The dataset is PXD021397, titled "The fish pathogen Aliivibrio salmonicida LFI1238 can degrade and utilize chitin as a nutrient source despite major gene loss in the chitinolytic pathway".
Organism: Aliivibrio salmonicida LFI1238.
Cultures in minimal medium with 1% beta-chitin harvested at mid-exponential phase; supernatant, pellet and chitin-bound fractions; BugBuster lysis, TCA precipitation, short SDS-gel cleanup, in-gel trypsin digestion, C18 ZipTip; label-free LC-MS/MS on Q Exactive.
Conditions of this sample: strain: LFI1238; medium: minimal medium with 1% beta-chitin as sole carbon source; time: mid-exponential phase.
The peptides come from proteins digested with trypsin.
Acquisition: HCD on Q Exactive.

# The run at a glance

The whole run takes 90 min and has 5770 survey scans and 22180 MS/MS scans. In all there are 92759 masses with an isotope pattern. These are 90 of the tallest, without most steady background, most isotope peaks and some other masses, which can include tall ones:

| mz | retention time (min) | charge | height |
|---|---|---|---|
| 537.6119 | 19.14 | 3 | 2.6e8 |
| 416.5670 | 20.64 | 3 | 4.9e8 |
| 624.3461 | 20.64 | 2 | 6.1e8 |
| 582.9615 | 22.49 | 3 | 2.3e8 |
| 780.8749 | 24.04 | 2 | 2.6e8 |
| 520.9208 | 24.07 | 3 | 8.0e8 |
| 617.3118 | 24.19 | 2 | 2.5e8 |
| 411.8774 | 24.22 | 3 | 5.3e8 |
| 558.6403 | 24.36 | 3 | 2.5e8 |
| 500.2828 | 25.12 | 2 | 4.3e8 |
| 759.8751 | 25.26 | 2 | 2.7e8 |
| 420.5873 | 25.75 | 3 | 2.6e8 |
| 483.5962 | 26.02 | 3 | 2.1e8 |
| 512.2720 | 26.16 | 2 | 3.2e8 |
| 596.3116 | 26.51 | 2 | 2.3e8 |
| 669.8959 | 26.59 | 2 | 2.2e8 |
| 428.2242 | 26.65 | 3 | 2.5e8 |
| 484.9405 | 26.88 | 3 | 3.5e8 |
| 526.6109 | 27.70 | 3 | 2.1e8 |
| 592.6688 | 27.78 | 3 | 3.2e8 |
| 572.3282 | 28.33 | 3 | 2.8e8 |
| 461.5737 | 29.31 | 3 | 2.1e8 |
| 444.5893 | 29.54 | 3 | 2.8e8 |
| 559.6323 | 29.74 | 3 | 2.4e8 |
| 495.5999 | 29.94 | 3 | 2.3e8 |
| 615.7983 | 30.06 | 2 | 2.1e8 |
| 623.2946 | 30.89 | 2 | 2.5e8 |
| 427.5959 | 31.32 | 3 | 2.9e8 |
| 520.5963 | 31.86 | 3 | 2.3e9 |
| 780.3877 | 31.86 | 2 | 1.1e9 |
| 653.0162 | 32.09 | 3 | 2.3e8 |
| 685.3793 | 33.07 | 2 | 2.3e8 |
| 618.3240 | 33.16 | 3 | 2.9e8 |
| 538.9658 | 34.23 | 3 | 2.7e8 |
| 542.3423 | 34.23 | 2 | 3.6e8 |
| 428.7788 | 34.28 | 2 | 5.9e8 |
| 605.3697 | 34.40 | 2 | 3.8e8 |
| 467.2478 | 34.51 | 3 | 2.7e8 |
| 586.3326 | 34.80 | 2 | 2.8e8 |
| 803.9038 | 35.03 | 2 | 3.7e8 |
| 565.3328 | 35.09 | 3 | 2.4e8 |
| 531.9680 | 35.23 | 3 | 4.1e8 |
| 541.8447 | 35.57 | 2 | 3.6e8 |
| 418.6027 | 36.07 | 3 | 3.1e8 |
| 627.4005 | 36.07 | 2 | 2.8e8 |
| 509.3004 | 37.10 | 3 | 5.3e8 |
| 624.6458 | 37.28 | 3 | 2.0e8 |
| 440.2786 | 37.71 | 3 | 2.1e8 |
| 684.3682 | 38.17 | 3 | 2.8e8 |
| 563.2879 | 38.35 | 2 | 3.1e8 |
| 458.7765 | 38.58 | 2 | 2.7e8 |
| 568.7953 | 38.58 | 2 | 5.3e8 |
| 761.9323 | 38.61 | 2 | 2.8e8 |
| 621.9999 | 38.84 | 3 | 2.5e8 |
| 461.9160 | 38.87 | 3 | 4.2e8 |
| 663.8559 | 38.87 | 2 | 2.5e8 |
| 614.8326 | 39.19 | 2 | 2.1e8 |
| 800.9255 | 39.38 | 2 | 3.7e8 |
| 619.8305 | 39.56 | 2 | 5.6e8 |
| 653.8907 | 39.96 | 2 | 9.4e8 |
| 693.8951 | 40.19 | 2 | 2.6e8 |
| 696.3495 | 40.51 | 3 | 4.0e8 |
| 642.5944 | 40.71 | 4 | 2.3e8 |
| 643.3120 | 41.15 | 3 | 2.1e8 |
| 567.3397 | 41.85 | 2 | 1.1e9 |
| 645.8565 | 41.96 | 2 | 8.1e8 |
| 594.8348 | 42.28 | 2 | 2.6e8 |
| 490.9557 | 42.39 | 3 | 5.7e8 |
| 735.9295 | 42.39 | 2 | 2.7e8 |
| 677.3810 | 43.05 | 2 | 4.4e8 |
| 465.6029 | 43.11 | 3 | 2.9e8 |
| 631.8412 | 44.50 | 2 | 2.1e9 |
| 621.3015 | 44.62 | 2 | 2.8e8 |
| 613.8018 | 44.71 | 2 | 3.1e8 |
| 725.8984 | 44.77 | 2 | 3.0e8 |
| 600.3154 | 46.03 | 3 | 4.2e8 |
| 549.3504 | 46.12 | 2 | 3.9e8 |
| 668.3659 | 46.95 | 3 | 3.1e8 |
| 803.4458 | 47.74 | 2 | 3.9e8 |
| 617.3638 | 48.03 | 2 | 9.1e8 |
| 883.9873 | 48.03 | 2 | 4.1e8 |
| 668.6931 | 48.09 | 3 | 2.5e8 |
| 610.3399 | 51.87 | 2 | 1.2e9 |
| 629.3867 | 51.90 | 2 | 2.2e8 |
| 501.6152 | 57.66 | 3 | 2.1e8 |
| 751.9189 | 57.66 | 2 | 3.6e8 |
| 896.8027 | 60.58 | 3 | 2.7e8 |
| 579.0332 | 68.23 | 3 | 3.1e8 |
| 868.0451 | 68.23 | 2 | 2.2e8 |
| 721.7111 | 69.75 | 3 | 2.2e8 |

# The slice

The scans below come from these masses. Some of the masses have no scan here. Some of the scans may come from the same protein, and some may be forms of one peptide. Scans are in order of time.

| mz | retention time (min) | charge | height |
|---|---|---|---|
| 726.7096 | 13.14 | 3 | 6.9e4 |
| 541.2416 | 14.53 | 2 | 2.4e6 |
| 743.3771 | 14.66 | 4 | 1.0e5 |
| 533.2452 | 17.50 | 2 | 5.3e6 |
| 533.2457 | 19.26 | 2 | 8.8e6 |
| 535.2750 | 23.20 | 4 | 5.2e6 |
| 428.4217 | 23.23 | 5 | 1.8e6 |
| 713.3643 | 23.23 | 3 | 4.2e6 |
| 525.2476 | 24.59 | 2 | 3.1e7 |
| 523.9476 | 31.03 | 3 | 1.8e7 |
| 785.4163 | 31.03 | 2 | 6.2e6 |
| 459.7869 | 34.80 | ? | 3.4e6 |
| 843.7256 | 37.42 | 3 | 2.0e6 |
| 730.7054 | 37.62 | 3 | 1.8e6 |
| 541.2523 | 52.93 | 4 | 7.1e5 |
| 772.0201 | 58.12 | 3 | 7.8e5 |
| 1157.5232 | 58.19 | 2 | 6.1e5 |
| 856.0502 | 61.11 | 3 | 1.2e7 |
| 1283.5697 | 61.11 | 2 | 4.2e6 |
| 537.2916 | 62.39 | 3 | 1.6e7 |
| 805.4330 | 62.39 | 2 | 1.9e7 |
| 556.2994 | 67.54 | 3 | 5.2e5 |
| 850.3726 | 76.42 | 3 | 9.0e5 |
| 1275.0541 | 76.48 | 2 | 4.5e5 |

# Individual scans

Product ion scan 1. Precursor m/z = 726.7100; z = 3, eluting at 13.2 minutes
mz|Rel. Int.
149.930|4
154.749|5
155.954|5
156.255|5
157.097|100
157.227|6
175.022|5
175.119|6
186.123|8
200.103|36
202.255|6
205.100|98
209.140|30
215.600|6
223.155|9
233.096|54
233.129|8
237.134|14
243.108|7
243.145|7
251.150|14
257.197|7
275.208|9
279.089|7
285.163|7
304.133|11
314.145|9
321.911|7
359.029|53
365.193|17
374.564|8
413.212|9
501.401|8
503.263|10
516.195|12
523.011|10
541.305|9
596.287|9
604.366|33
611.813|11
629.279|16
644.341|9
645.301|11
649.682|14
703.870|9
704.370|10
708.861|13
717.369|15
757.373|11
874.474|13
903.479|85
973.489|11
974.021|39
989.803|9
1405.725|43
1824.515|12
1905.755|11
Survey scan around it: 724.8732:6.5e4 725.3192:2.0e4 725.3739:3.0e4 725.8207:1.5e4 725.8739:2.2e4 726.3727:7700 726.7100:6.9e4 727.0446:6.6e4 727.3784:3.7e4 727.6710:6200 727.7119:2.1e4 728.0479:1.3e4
Explained peaks: 205.10 = a(2), 233.10 = b(2), 257.20 = y(2)-H2O, 275.21 = y(2), 304.13 = b(3), 314.15 = int. AQN, 413.21 = int. AQNV, 503.26 = int. KPYN, 516.20 = int. PSDSE, 604.37 = y(5), 629.28 = int. PSDSEI, 645.30 = b(6), 903.48 = y(8), 1405.73 = y(12)
Matches:
* TMAQNVKPYNKPSDSEIKK, probable
Source protein: Multifunctional fusion protein (msrA, B6EQ87)

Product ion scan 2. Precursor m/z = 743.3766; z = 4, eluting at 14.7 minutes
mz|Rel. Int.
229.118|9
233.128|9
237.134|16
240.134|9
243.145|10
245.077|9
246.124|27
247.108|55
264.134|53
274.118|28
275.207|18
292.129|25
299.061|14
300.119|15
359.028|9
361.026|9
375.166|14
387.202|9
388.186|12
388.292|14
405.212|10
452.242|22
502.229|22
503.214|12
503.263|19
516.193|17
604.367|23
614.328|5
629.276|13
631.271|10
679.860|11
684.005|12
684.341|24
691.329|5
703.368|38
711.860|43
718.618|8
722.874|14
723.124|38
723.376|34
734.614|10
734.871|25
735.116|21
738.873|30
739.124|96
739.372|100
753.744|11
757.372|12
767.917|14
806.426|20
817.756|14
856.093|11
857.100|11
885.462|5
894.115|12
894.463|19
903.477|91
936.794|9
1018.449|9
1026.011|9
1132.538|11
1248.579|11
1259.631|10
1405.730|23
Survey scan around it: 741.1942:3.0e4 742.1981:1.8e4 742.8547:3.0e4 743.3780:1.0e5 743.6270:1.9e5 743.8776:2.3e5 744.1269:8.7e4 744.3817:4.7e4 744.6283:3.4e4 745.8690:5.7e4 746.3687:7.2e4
Compared with scan 1, this peptide measures about 792.37 Da heavier. The peaks in common include that scan's y(2), y(5), y(8) and y(12).
Explained peaks: 229.12 = int. ID, 243.15 = int. NK, 245.08 = int. DE, 264.13 = a(2), 274.12 = b(2)-H2O, 275.21 = y(2), 292.13 = b(2), 300.12 = int. PSD, 375.17 = int. PYN, 387.20 = b(3)-H2O, 388.19 = b(3)-NH3, 388.29 = y(3), 405.21 = b(3), 452.24 = y(8)++, 502.23 = b(4)-H2O, 503.21 = b(4)-NH3, 503.26 = int. KPYN, 516.19 = int. PSDSE, 604.37 = y(5), 629.28 = int. PSDSEI, 631.27 = b(5)-H2O, 703.37 = y(12)++, 738.87 = precursor-H2O++++, 739.12 = precursor-NH3++++, 739.37 = precursor-NH3++++ isotope, 806.43 = y(7), 817.76 = y(21)+++, 856.09 = y(22)+++, 885.46 = y(8)-H2O, 903.48 = y(8), 1405.73 = y(12)
Matches:
* QYIDEKTM(+15.99)AQNVKPYNKPSDSEIKK, probable
Source protein: Multifunctional fusion protein (msrA, B6EQ87)

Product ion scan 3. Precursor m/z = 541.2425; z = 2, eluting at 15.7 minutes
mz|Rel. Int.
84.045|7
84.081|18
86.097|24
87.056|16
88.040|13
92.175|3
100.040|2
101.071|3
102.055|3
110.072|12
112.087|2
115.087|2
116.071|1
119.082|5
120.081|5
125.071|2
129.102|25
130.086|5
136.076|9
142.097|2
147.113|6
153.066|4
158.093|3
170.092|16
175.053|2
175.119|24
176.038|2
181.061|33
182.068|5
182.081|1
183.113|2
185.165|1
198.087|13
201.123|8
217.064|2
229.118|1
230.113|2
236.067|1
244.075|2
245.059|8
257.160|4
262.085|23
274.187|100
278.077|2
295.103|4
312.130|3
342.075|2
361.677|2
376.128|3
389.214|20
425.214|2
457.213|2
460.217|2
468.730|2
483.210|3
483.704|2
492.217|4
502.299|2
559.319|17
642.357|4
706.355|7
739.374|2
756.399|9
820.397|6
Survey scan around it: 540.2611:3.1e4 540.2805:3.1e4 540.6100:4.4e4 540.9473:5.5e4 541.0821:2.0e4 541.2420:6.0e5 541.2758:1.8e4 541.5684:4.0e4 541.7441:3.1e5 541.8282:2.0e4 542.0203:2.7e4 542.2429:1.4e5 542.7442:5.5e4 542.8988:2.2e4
Explained peaks: 86.10 = imm. L/I, 87.06 = a(1), 88.04 = imm. D, 112.09 = imm. R-NH3, 158.09 = y(1)-NH3, 175.12 = y(1), 198.09 = b(2)-CH4SO, 201.12 = int. ID-CO, 229.12 = int. ID, 244.08 = b(2)-H2O, 245.06 = b(2)-NH3, 257.16 = y(2)-NH3, 262.09 = b(2), 274.19 = y(2), 312.13 = b(3)-CH4SO, 376.13 = b(3), 389.21 = y(3), 502.30 = y(4), 559.32 = y(5), 642.36 = y(6)-CH4SO, 706.36 = y(6), 756.40 = y(7)-CH4SO, 820.40 = y(7)
Matches:
* NM(+15.99)NM(+15.99)GIDVR, secure
Source protein: Outer membrane protein (VSAL_I1132, B6EJ86)

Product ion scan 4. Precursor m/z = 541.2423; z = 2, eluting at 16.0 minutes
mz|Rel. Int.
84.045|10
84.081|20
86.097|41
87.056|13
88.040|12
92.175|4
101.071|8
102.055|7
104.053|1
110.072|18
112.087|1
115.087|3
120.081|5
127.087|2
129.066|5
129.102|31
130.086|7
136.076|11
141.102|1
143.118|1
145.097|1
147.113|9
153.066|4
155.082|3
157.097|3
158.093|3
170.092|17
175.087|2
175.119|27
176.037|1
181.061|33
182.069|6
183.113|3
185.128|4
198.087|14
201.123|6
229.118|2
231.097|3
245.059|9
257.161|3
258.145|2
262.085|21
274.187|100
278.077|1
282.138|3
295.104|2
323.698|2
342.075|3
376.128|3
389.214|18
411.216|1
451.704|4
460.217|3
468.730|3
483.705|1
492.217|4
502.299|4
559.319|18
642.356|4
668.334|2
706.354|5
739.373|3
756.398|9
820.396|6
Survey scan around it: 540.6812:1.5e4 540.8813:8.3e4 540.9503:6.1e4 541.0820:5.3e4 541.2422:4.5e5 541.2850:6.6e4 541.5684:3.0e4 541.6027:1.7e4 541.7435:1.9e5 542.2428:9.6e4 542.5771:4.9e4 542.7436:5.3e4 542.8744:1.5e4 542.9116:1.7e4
Same precursor as scan 3 and at about the same time. Shared peaks include that scan's b(3), y(1), y(2), y(3), y(4), y(5), y(6) and y(7).
Explained peaks: 86.10 = imm. L/I, 87.06 = a(1), 88.04 = imm. D, 104.05 = imm. M, 112.09 = imm. R-NH3, 158.09 = y(1)-NH3, 175.12 = y(1), 198.09 = b(2)-CH4SO, 201.12 = int. ID-CO, 229.12 = int. ID, 245.06 = b(2)-NH3, 257.16 = y(2)-NH3, 262.09 = b(2), 274.19 = y(2), 376.13 = b(3), 389.21 = y(3), 502.30 = y(4), 559.32 = y(5), 642.36 = y(6)-CH4SO, 706.35 = y(6), 756.40 = y(7)-CH4SO, 820.40 = y(7)
Matches:
* NM(+15.99)NM(+15.99)GIDVR, secure
Source protein: Outer membrane protein (VSAL_I1132, B6EJ86)

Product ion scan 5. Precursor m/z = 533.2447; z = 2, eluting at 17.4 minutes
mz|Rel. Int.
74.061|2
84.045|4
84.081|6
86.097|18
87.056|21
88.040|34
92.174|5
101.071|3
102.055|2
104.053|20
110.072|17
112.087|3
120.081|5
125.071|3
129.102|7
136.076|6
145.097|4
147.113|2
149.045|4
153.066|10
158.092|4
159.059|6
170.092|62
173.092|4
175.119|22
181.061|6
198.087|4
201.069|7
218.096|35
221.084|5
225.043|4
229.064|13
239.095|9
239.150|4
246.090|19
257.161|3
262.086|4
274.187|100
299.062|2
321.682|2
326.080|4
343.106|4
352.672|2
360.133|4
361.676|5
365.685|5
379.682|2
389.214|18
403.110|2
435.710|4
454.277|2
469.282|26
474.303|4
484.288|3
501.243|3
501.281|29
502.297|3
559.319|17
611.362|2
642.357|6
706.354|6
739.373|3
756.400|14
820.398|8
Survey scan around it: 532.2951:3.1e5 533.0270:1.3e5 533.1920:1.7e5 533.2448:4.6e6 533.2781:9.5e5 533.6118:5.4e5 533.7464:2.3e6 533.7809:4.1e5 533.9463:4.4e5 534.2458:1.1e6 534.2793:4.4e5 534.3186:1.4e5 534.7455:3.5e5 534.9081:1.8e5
Compared with scan 4, the neutral mass is about 16.00 Da lighter. Recurring here: that scan's y(1), y(2), y(3), y(4), y(5), y(6) and y(7). Moved by the same mass: scan 4's b(2) to 246.09, b(3) to 360.13.
Explained peaks: 86.10 = imm. L/I, 87.06 = a(1), 88.04 = imm. D, 104.05 = imm. M, 112.09 = imm. R-NH3, 158.09 = y(1)-NH3, 175.12 = y(1), 218.10 = a(2), 229.06 = b(2)-NH3, 246.09 = b(2), 257.16 = y(2)-NH3, 262.09 = int. NM(+15.99), 274.19 = y(2), 343.11 = b(3)-NH3, 360.13 = b(3), 389.21 = y(3), 484.29 = y(4)-H2O, 501.24 = precursor-CH4SO++, 502.30 = y(4), 559.32 = y(5), 642.36 = y(6)-CH4SO, 706.35 = y(6), 756.40 = y(7)-CH4SO, 820.40 = y(7)
Matches:
* NMNM(+15.99)GIDVR, secure
Source protein: Outer membrane protein (VSAL_I1132, B6EJ86)

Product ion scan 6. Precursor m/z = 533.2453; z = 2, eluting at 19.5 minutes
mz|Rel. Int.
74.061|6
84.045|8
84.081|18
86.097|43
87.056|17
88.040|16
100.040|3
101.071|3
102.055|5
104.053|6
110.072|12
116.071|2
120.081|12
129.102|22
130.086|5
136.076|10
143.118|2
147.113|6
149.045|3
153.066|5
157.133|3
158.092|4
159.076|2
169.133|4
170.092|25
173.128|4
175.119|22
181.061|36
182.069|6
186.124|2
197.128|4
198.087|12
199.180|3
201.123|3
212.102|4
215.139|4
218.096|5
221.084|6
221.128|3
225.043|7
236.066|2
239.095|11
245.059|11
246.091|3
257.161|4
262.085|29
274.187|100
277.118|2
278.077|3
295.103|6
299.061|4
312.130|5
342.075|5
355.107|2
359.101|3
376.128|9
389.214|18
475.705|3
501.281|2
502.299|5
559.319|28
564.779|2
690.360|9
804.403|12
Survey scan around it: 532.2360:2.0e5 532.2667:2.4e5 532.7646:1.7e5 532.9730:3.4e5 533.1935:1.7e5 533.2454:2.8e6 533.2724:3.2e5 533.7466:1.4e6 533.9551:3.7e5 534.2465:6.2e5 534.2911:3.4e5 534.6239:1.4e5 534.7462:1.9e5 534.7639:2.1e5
The same precursor as scan 5, but 2 min later. A modification may sit on another residue here, which would move the fragments between the two sites. The peaks in common include scan 5's y(1), y(2), y(3), y(4) and y(5).
Explained peaks: 86.10 = imm. L/I, 87.06 = a(1), 88.04 = imm. D, 104.05 = imm. M, 158.09 = y(1)-NH3, 175.12 = y(1), 198.09 = b(2)-CH4SO, 218.10 = int. NM-CO, 245.06 = b(2)-NH3, 246.09 = int. NM, 257.16 = y(2)-NH3, 262.09 = b(2), 274.19 = y(2), 312.13 = b(3)-CH4SO, 359.10 = b(3)-NH3, 376.13 = b(3), 389.21 = y(3), 502.30 = y(4), 559.32 = y(5), 690.36 = y(6), 804.40 = y(7)
Matches:
* NM(+15.99)NMGIDVR, secure
Source protein: Outer membrane protein (VSAL_I1132, B6EJ86)

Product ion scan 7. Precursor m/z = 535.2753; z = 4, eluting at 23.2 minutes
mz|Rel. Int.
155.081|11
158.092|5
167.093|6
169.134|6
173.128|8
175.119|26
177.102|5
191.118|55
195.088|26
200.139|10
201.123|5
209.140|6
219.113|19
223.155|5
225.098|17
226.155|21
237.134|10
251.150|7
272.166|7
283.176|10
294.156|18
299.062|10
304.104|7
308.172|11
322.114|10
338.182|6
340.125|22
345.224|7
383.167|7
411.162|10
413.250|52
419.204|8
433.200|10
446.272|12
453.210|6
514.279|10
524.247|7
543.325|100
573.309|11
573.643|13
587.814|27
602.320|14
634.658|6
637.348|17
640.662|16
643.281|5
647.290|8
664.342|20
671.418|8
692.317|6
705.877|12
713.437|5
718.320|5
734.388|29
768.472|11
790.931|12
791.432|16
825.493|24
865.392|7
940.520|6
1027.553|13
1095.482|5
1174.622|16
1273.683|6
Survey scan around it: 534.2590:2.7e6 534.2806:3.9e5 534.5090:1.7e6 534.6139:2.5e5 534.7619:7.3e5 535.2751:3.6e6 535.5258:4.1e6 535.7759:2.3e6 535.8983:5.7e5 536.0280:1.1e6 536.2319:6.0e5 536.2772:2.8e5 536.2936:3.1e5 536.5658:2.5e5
Explained peaks: 155.08 = int. GP, 158.09 = y(1)-NH3, 167.09 = int. GH-CO, 175.12 = y(1), 191.12 = a(2), 195.09 = int. GH, 209.14 = int. HV-CO, 219.11 = b(2), 223.16 = int. HL-CO, 225.10 = int. SH, 226.16 = int. PK, 237.13 = int. HV, 251.15 = int. HL, 272.17 = y(5)++, 283.18 = int. GPK, 294.16 = int. GHV, 308.17 = int. HLG, 322.11 = int. DSH-H2O, 338.18 = int. SHL, 340.13 = int. DSH, 345.22 = y(3), 411.16 = int. ADSH, 413.25 = y(8)++, 433.20 = b(8)++, 446.27 = y(4), 453.21 = int. DSHL, 514.28 = y(10)++, 543.33 = y(5), 573.31 = y(16)+++, 573.64 = y(16)+++ isotope, 587.81 = y(11)++, 602.32 = y(17)+++, 637.35 = y(12)++, 640.66 = y(18)+++, 664.34 = y(19)+++, 671.42 = y(6), 705.88 = y(13)++, 734.39 = y(14)++, 768.47 = y(7), 790.93 = y(15)++, 791.43 = y(15)++ isotope, 825.49 = y(8), 865.39 = b(8), 940.52 = y(9), 1027.55 = y(10), 1174.62 = y(11), 1273.68 = y(12)
Matches:
* FADSHLGHVFSDGPKPTGLR, secure
Source protein: Multifunctional fusion protein (msrA, B6EQ87)

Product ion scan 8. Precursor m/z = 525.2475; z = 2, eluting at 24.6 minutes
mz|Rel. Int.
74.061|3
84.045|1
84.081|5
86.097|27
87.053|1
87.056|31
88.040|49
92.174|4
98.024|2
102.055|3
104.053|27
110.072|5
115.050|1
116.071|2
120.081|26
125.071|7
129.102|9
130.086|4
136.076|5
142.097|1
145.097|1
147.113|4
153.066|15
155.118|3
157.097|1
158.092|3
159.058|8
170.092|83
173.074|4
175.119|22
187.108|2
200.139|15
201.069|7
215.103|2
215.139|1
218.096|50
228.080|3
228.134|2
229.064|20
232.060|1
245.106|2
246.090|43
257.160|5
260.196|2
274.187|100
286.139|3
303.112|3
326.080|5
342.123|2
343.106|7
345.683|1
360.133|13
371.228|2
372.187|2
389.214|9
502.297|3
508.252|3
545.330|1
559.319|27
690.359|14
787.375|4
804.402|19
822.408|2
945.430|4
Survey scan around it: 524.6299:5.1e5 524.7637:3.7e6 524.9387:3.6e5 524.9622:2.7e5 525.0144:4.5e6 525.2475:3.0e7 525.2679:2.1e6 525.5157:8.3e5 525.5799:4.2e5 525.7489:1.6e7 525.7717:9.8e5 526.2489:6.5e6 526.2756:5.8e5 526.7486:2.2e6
Relative to scan 5, the neutral mass is about 15.99 Da lighter. Recurring here: scan 5's b(2), b(3), y(1), y(2), y(3), y(4) and y(5). Shifted by that mass: scan 5's y(6) to 690.36, y(7) to 804.40.
Explained peaks: 86.10 = imm. L/I, 87.06 = a(1), 88.04 = imm. D, 104.05 = imm. M, 158.09 = y(1)-NH3, 175.12 = y(1), 187.11 = int. DV-CO, 215.10 = int. DV, 218.10 = a(2), 228.08 = b(2)-H2O, 229.06 = b(2)-NH3, 246.09 = b(2), 257.16 = y(2)-NH3, 274.19 = y(2), 286.14 = int. GID, 303.11 = int. NMG, 342.12 = b(3)-H2O, 343.11 = b(3)-NH3, 345.68 = y(6)++, 360.13 = b(3), 372.19 = y(3)-NH3, 389.21 = y(3), 502.30 = y(4), 559.32 = y(5), 690.36 = y(6), 787.38 = y(7)-NH3, 804.40 = y(7)
Matches:
* NMNMGIDVR, secure
Source protein: Outer membrane protein (VSAL_I1132, B6EJ86)

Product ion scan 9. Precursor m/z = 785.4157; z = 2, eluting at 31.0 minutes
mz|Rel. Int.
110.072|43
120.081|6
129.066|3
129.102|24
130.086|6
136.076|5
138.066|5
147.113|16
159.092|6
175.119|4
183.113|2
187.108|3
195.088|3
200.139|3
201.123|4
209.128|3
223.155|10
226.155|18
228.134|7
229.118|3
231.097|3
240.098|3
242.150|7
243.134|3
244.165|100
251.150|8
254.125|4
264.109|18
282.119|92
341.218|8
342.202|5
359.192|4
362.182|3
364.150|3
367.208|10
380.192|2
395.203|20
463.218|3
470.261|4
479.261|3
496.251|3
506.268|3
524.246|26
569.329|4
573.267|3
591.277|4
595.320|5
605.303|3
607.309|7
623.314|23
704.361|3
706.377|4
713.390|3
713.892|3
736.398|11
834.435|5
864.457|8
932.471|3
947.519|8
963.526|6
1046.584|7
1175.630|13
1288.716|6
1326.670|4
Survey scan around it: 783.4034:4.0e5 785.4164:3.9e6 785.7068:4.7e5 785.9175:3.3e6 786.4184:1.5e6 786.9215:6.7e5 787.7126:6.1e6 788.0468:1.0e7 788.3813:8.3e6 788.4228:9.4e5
Explained peaks: 110.07 = imm. H, 120.08 = imm. F, 129.10 = y(1)-H2O, 130.09 = y(1)-NH3, 147.11 = y(1), 183.11 = int. VT-H2O, 195.09 = int. GH, 200.14 = int. QV-CO, 201.12 = int. VT, 223.16 = int. HI-CO, 226.16 = y(2)-H2O, 228.13 = int. QV, 229.12 = int. EV, 242.15 = int. IQ, 243.13 = int. IE, 244.17 = y(2), 251.15 = int. HI, 254.13 = a(3), 264.11 = b(3)-H2O, 282.12 = b(3), 341.22 = int. VIQ, 342.20 = int. IEV, 359.19 = y(3), 362.18 = int. HIE-H2O, 364.15 = int. TFD, 367.21 = a(4), 380.19 = int. HIE, 395.20 = b(4), 463.22 = int. VTFD, 470.26 = int. EVIQ, 479.26 = int. HIEV, 496.25 = a(5), 524.25 = b(5), 595.32 = a(6), 605.30 = b(6)-H2O, 607.31 = y(5), 623.31 = b(6), 706.38 = y(6), 713.39 = y(12)++, 713.89 = y(12)++ isotope, 736.40 = b(7), 834.44 = y(7), 864.46 = b(8), 947.52 = y(8), 963.53 = b(9), 1046.58 = y(9), 1175.63 = y(10), 1288.72 = y(11), 1326.67 = b(12)
Matches:
* SGHIEVIQVTFDPK, secure
Source protein: Multifunctional fusion protein (msrA, B6EQ87)

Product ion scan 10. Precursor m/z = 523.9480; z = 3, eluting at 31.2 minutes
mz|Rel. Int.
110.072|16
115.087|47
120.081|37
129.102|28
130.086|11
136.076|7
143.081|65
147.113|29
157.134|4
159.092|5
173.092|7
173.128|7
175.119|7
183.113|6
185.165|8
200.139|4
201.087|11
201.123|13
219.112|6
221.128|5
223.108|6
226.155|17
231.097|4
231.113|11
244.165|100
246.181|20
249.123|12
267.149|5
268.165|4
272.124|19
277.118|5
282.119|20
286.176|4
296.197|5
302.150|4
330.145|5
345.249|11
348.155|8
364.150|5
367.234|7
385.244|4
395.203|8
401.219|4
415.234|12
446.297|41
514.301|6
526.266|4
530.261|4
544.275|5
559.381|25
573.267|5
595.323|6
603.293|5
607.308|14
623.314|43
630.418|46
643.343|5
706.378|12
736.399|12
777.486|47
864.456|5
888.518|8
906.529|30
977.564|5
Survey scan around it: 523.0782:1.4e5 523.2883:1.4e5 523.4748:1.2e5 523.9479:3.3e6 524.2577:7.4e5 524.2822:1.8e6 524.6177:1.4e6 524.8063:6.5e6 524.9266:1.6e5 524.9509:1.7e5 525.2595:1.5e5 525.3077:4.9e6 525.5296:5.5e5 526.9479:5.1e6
The same neutral mass as scan 9, at another charge and at about the same time. Recurring here: scan 9's b(4), b(6), b(7), b(8), y(1), y(2), y(5) and y(6).
Explained peaks: 110.07 = imm. H, 120.08 = imm. F, 129.10 = y(1)-H2O, 130.09 = y(1)-NH3, 147.11 = y(1), 226.16 = y(2)-H2O, 244.17 = y(2), 282.12 = b(3), 364.15 = int. TFD, 395.20 = b(4), 595.32 = a(6), 607.31 = y(5), 623.31 = b(6), 706.38 = y(6), 736.40 = b(7), 864.46 = b(8)
Matches:
* SGHIEVIQVTFDPK, secure
Source protein: Multifunctional fusion protein (msrA, B6EQ87)
Further peaks fit a co-eluting peptide: AAEFAITVVK (2+), giving 143.08 = b(2), 246.18 = y(2), 272.12 = b(3), 345.25 = y(3), 446.30 = y(4), 559.38 = y(5), 630.42 = y(6), 777.49 = y(7), 906.53 = y(8), 977.56 = y(9)

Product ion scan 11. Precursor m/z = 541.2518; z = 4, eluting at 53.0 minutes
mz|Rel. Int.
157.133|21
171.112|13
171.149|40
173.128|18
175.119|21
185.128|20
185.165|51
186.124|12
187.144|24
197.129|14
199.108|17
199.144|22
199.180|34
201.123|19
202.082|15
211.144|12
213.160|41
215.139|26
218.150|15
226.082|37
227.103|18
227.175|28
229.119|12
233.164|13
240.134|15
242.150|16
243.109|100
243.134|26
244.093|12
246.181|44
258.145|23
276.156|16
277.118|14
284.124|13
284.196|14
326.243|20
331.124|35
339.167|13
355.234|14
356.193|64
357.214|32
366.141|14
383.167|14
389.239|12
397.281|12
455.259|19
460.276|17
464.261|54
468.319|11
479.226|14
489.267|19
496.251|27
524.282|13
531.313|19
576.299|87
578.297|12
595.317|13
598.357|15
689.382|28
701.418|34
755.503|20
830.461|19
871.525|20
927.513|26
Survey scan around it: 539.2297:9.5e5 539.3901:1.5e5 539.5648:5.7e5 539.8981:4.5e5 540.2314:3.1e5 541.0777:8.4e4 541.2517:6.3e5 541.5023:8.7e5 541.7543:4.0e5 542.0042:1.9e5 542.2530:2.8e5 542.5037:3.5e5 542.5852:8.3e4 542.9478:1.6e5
Explained peaks: -
Matches: no reliable match

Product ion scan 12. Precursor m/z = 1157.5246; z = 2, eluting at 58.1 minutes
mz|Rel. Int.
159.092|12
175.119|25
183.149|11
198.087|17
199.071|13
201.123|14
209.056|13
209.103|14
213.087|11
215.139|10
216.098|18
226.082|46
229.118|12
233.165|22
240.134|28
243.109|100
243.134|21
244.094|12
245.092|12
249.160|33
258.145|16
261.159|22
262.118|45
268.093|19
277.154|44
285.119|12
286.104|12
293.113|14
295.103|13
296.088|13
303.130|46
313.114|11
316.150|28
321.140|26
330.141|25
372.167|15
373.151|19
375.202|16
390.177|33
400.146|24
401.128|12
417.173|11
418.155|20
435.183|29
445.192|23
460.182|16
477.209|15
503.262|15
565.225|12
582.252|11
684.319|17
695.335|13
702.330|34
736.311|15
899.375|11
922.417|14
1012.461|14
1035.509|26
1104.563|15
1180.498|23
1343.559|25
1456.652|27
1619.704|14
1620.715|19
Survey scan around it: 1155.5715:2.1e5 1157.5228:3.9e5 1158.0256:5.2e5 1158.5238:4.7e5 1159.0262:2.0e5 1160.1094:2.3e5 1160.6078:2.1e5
Explained peaks: 303.13 = y(3)-H2O, 316.15 = b(3), 321.14 = y(3), 330.14 = int. NQS, 375.20 = int. LFN, 390.18 = int. FNQ, 417.17 = y(4)-H2O, 418.16 = y(4)-NH3, 435.18 = y(4), 445.19 = b(4), 477.21 = int. FNQS, 503.26 = int. LFNQ, 565.23 = y(5)-NH3, 582.25 = y(5), 684.32 = b(6)-H2O, 695.34 = y(6), 702.33 = b(6), 922.42 = b(8), 1180.50 = b(10), 1343.56 = b(11), 1456.65 = b(12), 1619.70 = b(13), 1620.72 = b(13) isotope
Matches:
* SDLEKEGYEEYLYLFNQSS, secure
Source protein: Multifunctional fusion protein (msrA, B6EQ87)

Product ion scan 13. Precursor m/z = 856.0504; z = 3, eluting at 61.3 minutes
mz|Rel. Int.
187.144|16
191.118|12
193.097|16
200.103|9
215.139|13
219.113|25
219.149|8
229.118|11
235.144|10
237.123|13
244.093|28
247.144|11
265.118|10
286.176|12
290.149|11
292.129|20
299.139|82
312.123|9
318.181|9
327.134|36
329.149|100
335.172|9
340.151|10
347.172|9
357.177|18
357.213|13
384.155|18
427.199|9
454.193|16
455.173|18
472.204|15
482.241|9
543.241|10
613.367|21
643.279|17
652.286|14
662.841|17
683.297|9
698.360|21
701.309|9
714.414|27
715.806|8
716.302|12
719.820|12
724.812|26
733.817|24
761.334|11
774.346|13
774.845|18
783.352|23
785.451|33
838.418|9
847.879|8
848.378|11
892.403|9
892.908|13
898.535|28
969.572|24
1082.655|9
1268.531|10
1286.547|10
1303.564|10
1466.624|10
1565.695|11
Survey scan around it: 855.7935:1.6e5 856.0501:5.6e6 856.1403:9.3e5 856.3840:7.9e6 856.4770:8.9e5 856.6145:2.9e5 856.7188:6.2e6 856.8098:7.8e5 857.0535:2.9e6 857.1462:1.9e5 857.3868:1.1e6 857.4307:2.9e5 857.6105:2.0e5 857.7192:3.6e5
Explained peaks: 200.10 = int. AAG, 244.09 = b(2), 290.15 = int. FAA, 292.13 = int. AGY, 318.18 = int. VFA, 329.15 = y(2), 340.15 = b(3)-NH3, 347.17 = int. FAAG, 357.18 = b(3), 384.16 = int. GYY, 454.19 = b(4)-H2O, 455.17 = b(4)-NH3, 472.20 = b(4), 543.24 = b(5), 643.28 = b(12)-H2O++, 652.29 = b(12)++, 683.30 = b(7)-H2O, 701.31 = b(7), 724.81 = b(13)-H2O++, 733.82 = b(13)++, 774.35 = b(14)-H2O++, 774.85 = b(14)-NH3++, 783.35 = b(14)++, 847.88 = b(15)-H2O++, 848.38 = b(15)-NH3++, 892.40 = b(16)++, 892.91 = b(16)++ isotope, 1286.55 = b(12)-NH3, 1303.56 = b(12), 1466.62 = b(13), 1565.70 = b(14)
Matches:
* QDLDAGTKDEETYVFAAGYYYF, probable
Source protein: Outer membrane protein (VSAL_I1132, B6EJ86)

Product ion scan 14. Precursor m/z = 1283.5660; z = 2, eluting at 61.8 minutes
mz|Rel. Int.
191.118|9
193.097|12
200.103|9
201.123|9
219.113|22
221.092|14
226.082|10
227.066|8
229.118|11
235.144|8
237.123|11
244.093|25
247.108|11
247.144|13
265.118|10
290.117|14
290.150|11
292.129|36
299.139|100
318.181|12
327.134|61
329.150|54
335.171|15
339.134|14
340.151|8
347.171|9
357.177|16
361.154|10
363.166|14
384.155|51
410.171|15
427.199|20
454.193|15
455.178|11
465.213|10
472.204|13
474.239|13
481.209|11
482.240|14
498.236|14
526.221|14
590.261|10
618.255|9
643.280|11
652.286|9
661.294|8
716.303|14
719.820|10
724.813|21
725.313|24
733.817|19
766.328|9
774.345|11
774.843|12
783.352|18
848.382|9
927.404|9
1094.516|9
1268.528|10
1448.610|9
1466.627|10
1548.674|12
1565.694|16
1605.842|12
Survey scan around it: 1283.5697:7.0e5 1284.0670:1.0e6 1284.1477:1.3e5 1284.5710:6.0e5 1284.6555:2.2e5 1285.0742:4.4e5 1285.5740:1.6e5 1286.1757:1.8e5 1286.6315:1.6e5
The same neutral mass as scan 13, at another charge and at about the same time. Recurring here: scan 13's b(3), b(4), b(12)++, b(13), b(13)++, b(14), b(14)++ and y(2).
Explained peaks: 200.10 = int. AAG, 226.08 = b(2)-H2O, 227.07 = b(2)-NH3, 244.09 = b(2), 290.15 = int. FAA, 292.13 = int. AGY, 318.18 = int. VFA, 329.15 = y(2), 340.15 = b(3)-NH3, 347.17 = int. FAAG, 357.18 = b(3), 363.17 = int. AAGY, 384.16 = int. GYY, 454.19 = b(4)-H2O, 455.18 = b(4)-NH3, 472.20 = b(4), 643.28 = b(12)-H2O++, 652.29 = b(12)++, 724.81 = b(13)-H2O++, 725.31 = b(13)-H2O++ isotope, 733.82 = b(13)++, 774.35 = b(14)-H2O++, 774.84 = b(14)-NH3++, 783.35 = b(14)++, 927.40 = b(9)-NH3, 1448.61 = b(13)-H2O, 1466.63 = b(13), 1548.67 = b(14)-NH3, 1565.69 = b(14)
Matches:
* QDLDAGTKDEETYVFAAGYYYF, probable
Source protein: Outer membrane protein (VSAL_I1132, B6EJ86)

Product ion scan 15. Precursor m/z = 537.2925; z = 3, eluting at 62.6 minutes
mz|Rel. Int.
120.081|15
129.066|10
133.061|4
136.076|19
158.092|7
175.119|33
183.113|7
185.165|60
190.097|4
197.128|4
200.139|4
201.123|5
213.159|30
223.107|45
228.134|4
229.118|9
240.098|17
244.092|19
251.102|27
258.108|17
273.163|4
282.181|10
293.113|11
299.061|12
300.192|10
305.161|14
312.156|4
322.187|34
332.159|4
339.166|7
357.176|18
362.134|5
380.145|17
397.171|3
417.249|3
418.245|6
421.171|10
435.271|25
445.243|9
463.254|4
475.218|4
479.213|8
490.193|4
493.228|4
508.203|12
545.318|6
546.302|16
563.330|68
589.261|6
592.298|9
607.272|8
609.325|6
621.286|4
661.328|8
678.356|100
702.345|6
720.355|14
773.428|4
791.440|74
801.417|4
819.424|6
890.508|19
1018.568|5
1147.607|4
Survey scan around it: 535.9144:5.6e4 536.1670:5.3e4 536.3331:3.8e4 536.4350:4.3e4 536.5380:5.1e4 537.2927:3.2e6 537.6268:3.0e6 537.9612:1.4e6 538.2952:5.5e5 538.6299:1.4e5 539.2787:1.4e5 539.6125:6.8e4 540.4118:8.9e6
Explained peaks: 120.08 = imm. F, 136.08 = imm. Y, 158.09 = y(1)-NH3, 175.12 = y(1), 185.17 = a(2), 200.14 = int. QV-CO, 201.12 = int. LD-CO, 213.16 = b(2), 223.11 = int. SY-CO, 228.13 = int. QV, 229.12 = int. LD, 240.10 = int. EQ-H2O, 244.09 = int. DQ, 251.10 = int. SY, 258.11 = int. EQ, 282.18 = b(3)-H2O, 293.11 = int. YE, 300.19 = b(3), 305.16 = y(2)-NH3, 322.19 = y(2), 339.17 = int. EQV-H2O, 357.18 = int. EQV, 362.13 = int. SYE-H2O, 380.15 = int. SYE, 418.25 = y(3)-NH3, 421.17 = int. YEQ, 435.27 = y(3), 445.24 = b(4)-H2O, 463.25 = b(4), 479.21 = int. VSYE, 508.20 = int. SYEQ, 545.32 = y(4)-H2O, 546.30 = y(4)-NH3, 563.33 = y(4), 592.30 = b(5), 661.33 = y(5)-NH3, 678.36 = y(5), 702.35 = b(6)-H2O, 720.36 = b(6), 773.43 = y(6)-H2O, 791.44 = y(6), 801.42 = b(7)-H2O, 819.42 = b(7), 890.51 = y(7), 1018.57 = y(8), 1147.61 = y(9)
Matches:
* IVSYEQVLDQLFR, secure
Source protein: Multifunctional fusion protein (msrA, B6EQ87)

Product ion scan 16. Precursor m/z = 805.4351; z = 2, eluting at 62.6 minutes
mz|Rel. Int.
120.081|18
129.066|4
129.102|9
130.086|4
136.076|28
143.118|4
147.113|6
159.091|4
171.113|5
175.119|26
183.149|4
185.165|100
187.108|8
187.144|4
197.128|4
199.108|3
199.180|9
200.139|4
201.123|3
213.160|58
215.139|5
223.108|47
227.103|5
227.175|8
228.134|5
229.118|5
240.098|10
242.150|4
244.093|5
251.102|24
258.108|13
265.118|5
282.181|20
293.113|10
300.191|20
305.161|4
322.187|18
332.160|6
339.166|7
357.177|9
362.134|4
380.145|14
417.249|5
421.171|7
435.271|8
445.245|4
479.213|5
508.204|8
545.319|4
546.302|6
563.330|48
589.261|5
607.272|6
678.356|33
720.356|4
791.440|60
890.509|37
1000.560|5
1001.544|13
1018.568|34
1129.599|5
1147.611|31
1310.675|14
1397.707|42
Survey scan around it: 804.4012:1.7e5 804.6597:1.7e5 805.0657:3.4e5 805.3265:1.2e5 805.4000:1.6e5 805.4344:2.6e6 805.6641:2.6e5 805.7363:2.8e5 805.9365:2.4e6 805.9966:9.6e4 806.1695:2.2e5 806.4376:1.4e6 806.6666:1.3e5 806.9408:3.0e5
Same neutral mass as scan 15, in a different charge state and at about the same time. Recurring here: that scan's y(2), y(3), y(4), y(5), y(6), y(7), y(8) and y(9).
Explained peaks: 120.08 = imm. F, 136.08 = imm. Y, 175.12 = y(1), 185.17 = a(2), 187.11 = int. VS, 200.14 = int. QV-CO, 201.12 = int. LD-CO, 213.16 = b(2), 223.11 = int. SY-CO, 228.13 = int. QV, 229.12 = int. LD, 240.10 = int. EQ-H2O, 242.15 = int. QL, 244.09 = int. DQ, 251.10 = int. SY, 258.11 = int. EQ, 265.12 = int. YE-CO, 282.18 = b(3)-H2O, 293.11 = int. YE, 300.19 = b(3), 305.16 = y(2)-NH3, 322.19 = y(2), 339.17 = int. EQV-H2O, 357.18 = int. EQV, 362.13 = int. SYE-H2O, 380.15 = int. SYE, 421.17 = int. YEQ, 435.27 = y(3), 445.25 = b(4)-H2O, 479.21 = int. VSYE, 508.20 = int. SYEQ, 545.32 = y(4)-H2O, 546.30 = y(4)-NH3, 563.33 = y(4), 678.36 = y(5), 720.36 = b(6), 791.44 = y(6), 890.51 = y(7), 1000.56 = y(8)-H2O, 1001.54 = y(8)-NH3, 1018.57 = y(8), 1129.60 = y(9)-H2O, 1147.61 = y(9), 1310.68 = y(10), 1397.71 = y(11)
Matches:
* IVSYEQVLDQLFR, secure
Source protein: Multifunctional fusion protein (msrA, B6EQ87)

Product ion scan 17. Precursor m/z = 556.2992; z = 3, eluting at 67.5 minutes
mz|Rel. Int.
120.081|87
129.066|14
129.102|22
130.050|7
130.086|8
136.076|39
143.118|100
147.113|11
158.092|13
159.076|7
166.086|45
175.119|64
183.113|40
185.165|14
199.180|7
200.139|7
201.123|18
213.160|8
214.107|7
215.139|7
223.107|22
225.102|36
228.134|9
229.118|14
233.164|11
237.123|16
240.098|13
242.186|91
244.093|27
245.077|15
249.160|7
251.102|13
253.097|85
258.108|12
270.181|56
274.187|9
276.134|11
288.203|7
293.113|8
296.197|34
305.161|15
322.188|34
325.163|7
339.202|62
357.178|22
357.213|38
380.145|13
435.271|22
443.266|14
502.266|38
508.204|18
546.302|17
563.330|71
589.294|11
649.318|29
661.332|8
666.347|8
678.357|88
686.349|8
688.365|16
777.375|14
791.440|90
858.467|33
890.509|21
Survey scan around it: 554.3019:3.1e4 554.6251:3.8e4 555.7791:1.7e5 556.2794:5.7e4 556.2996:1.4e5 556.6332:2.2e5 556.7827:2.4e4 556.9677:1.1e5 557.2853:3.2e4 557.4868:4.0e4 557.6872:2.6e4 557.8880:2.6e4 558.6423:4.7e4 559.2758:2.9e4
Relative to scan 15, this peptide measures about 57.02 Da heavier. The peaks in common include scan 15's y(1), y(2), y(3), y(4), y(5), y(6) and y(7). Shifted by that mass: that scan's b(2) to 270.18, b(3) to 357.21, b(5) to 649.32, b(6) to 777.38.
Explained peaks: 120.08 = imm. F, 136.08 = imm. Y, 143.12 = a(1), 158.09 = y(1)-NH3, 175.12 = y(1), 185.17 = int. VL-CO, 200.14 = int. QV-CO, 201.12 = int. LD-CO, 213.16 = int. VL, 223.11 = int. SY-CO, 228.13 = int. QV, 229.12 = int. LD, 240.10 = int. EQ-H2O, 242.19 = a(2), 244.09 = int. DQ, 251.10 = int. SY, 258.11 = int. EQ, 270.18 = b(2), 293.11 = int. YE, 305.16 = y(2)-NH3, 322.19 = y(2), 339.20 = b(3)-H2O, 357.18 = int. EQV, 357.21 = b(3), 380.15 = int. SYE, 435.27 = y(3), 502.27 = b(4)-H2O, 508.20 = int. SYEQ, 546.30 = y(4)-NH3, 563.33 = y(4), 649.32 = b(5), 661.33 = y(5)-NH3, 678.36 = y(5), 777.38 = b(6), 791.44 = y(6), 890.51 = y(7)
Matches:
* (+57.02)-IVSYEQVLDQLFR, favoured
Source protein: Multifunctional fusion protein (msrA, B6EQ87), if the peptide is right

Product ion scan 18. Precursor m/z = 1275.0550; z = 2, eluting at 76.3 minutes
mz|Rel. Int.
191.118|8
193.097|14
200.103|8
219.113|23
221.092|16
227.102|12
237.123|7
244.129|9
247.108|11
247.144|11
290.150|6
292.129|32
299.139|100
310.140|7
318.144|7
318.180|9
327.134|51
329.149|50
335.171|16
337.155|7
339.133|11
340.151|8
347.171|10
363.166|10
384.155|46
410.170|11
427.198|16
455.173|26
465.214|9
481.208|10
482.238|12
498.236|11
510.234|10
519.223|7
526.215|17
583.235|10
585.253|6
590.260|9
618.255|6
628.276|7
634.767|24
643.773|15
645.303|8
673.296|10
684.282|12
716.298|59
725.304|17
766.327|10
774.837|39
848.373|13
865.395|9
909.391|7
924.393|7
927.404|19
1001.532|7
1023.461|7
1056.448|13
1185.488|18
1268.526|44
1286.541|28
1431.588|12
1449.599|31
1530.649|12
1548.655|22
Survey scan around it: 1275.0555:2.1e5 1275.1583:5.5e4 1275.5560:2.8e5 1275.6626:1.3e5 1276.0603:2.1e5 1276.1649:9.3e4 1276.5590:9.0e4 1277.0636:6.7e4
Relative to scan 14, this peptide measures about 17.02 Da lighter. Recurring here: that scan's y(2). Moved by the same mass, divided by the ion's charge: scan 14's b(3) to 340.15, b(4) to 455.17, b(12)++ to 643.77, b(13) to 1449.60, b(13)++ to 725.30.
Explained peaks: 191.12 = int. FA-CO, 193.10 = int. GY-CO, 200.10 = int. AAG, 219.11 = int. FA, 221.09 = int. GY, 244.13 = int. KD, 247.14 = int. VF, 290.15 = int. FAA, 292.13 = int. AGY, 299.14 = int. YY-CO, 318.18 = int. VFA, 327.13 = int. YY, 329.15 = y(2), 340.15 = b(3), 347.17 = int. FAAG, 363.17 = int. AAGY, 384.16 = int. GYY, 455.17 = b(4), 526.22 = b(5), 583.24 = b(6), 634.77 = b(12)-H2O++, 643.77 = b(12)++, 684.28 = b(7), 716.30 = b(13)-H2O++, 725.30 = b(13)++, 766.33 = b(14)-NH3++, 774.84 = b(14)++, 848.37 = b(15)++, 909.39 = b(9)-H2O, 927.40 = b(9), 1056.45 = b(10), 1185.49 = b(11), 1268.53 = b(12)-H2O, 1286.54 = b(12), 1431.59 = b(13)-H2O, 1449.60 = b(13), 1530.65 = b(14)-H2O, 1548.66 = b(14)
Matches:
* (-17.03)-QDLDAGTKDEETYVFAAGYYYF, secure
Source protein: Outer membrane protein (VSAL_I1132, B6EJ86)

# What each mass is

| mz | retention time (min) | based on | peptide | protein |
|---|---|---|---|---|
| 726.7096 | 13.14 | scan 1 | TMAQNVKPYNKPSDSEIKK | msrA |
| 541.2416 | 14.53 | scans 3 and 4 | NM(+15.99)NM(+15.99)GIDVR | Outer membrane protein (B6EJ86) |
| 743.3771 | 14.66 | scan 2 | QYIDEKTM(+15.99)AQNVKPYNKPSDSEIKK | msrA |
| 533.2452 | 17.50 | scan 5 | NMNM(+15.99)GIDVR | Outer membrane protein (B6EJ86) |
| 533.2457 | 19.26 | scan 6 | NM(+15.99)NMGIDVR | Outer membrane protein (B6EJ86) |
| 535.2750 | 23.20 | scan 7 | FADSHLGHVFSDGPKPTGLR | msrA |
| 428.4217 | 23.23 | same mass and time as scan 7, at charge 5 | FADSHLGHVFSDGPKPTGLR | msrA |
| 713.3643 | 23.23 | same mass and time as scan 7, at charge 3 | FADSHLGHVFSDGPKPTGLR | msrA |
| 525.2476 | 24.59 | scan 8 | NMNMGIDVR | Outer membrane protein (B6EJ86) |
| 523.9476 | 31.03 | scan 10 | SGHIEVIQVTFDPK | msrA |
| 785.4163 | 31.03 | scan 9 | SGHIEVIQVTFDPK | msrA |
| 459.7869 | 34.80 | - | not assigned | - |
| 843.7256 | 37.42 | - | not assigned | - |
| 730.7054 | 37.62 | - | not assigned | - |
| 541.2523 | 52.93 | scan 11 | not assigned | - |
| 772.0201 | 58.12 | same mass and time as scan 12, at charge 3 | SDLEKEGYEEYLYLFNQSS | msrA |
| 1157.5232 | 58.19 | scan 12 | SDLEKEGYEEYLYLFNQSS | msrA |
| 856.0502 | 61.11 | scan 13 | QDLDAGTKDEETYVFAAGYYYF | Outer membrane protein (B6EJ86) |
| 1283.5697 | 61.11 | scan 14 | QDLDAGTKDEETYVFAAGYYYF | Outer membrane protein (B6EJ86) |
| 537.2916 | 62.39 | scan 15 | IVSYEQVLDQLFR | msrA |
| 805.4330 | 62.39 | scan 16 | IVSYEQVLDQLFR | msrA |
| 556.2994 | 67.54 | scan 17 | (+57.02)-IVSYEQVLDQLFR (uncertain) | msrA, if the peptide is right |
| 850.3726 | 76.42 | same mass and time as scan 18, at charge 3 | (-17.03)-QDLDAGTKDEETYVFAAGYYYF | Outer membrane protein (B6EJ86) |
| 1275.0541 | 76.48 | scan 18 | (-17.03)-QDLDAGTKDEETYVFAAGYYYF | Outer membrane protein (B6EJ86) |

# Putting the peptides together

- Scans 1, 2, 7, 9, 10, 12, 15 and 16: 6 peptides of Multifunctional fusion protein (msrA, B6EQ87). These scans cover residues 87-113, 221-245, 330-349 and 363-381 of its 381 residues. Scan 17 may belong here too.
- Scans 3, 4, 5, 6, 8, 13, 14 and 18: 2 peptides of Outer membrane protein (VSAL_I1132, B6EJ86). These scans cover residues 302-332 of its 332 residues.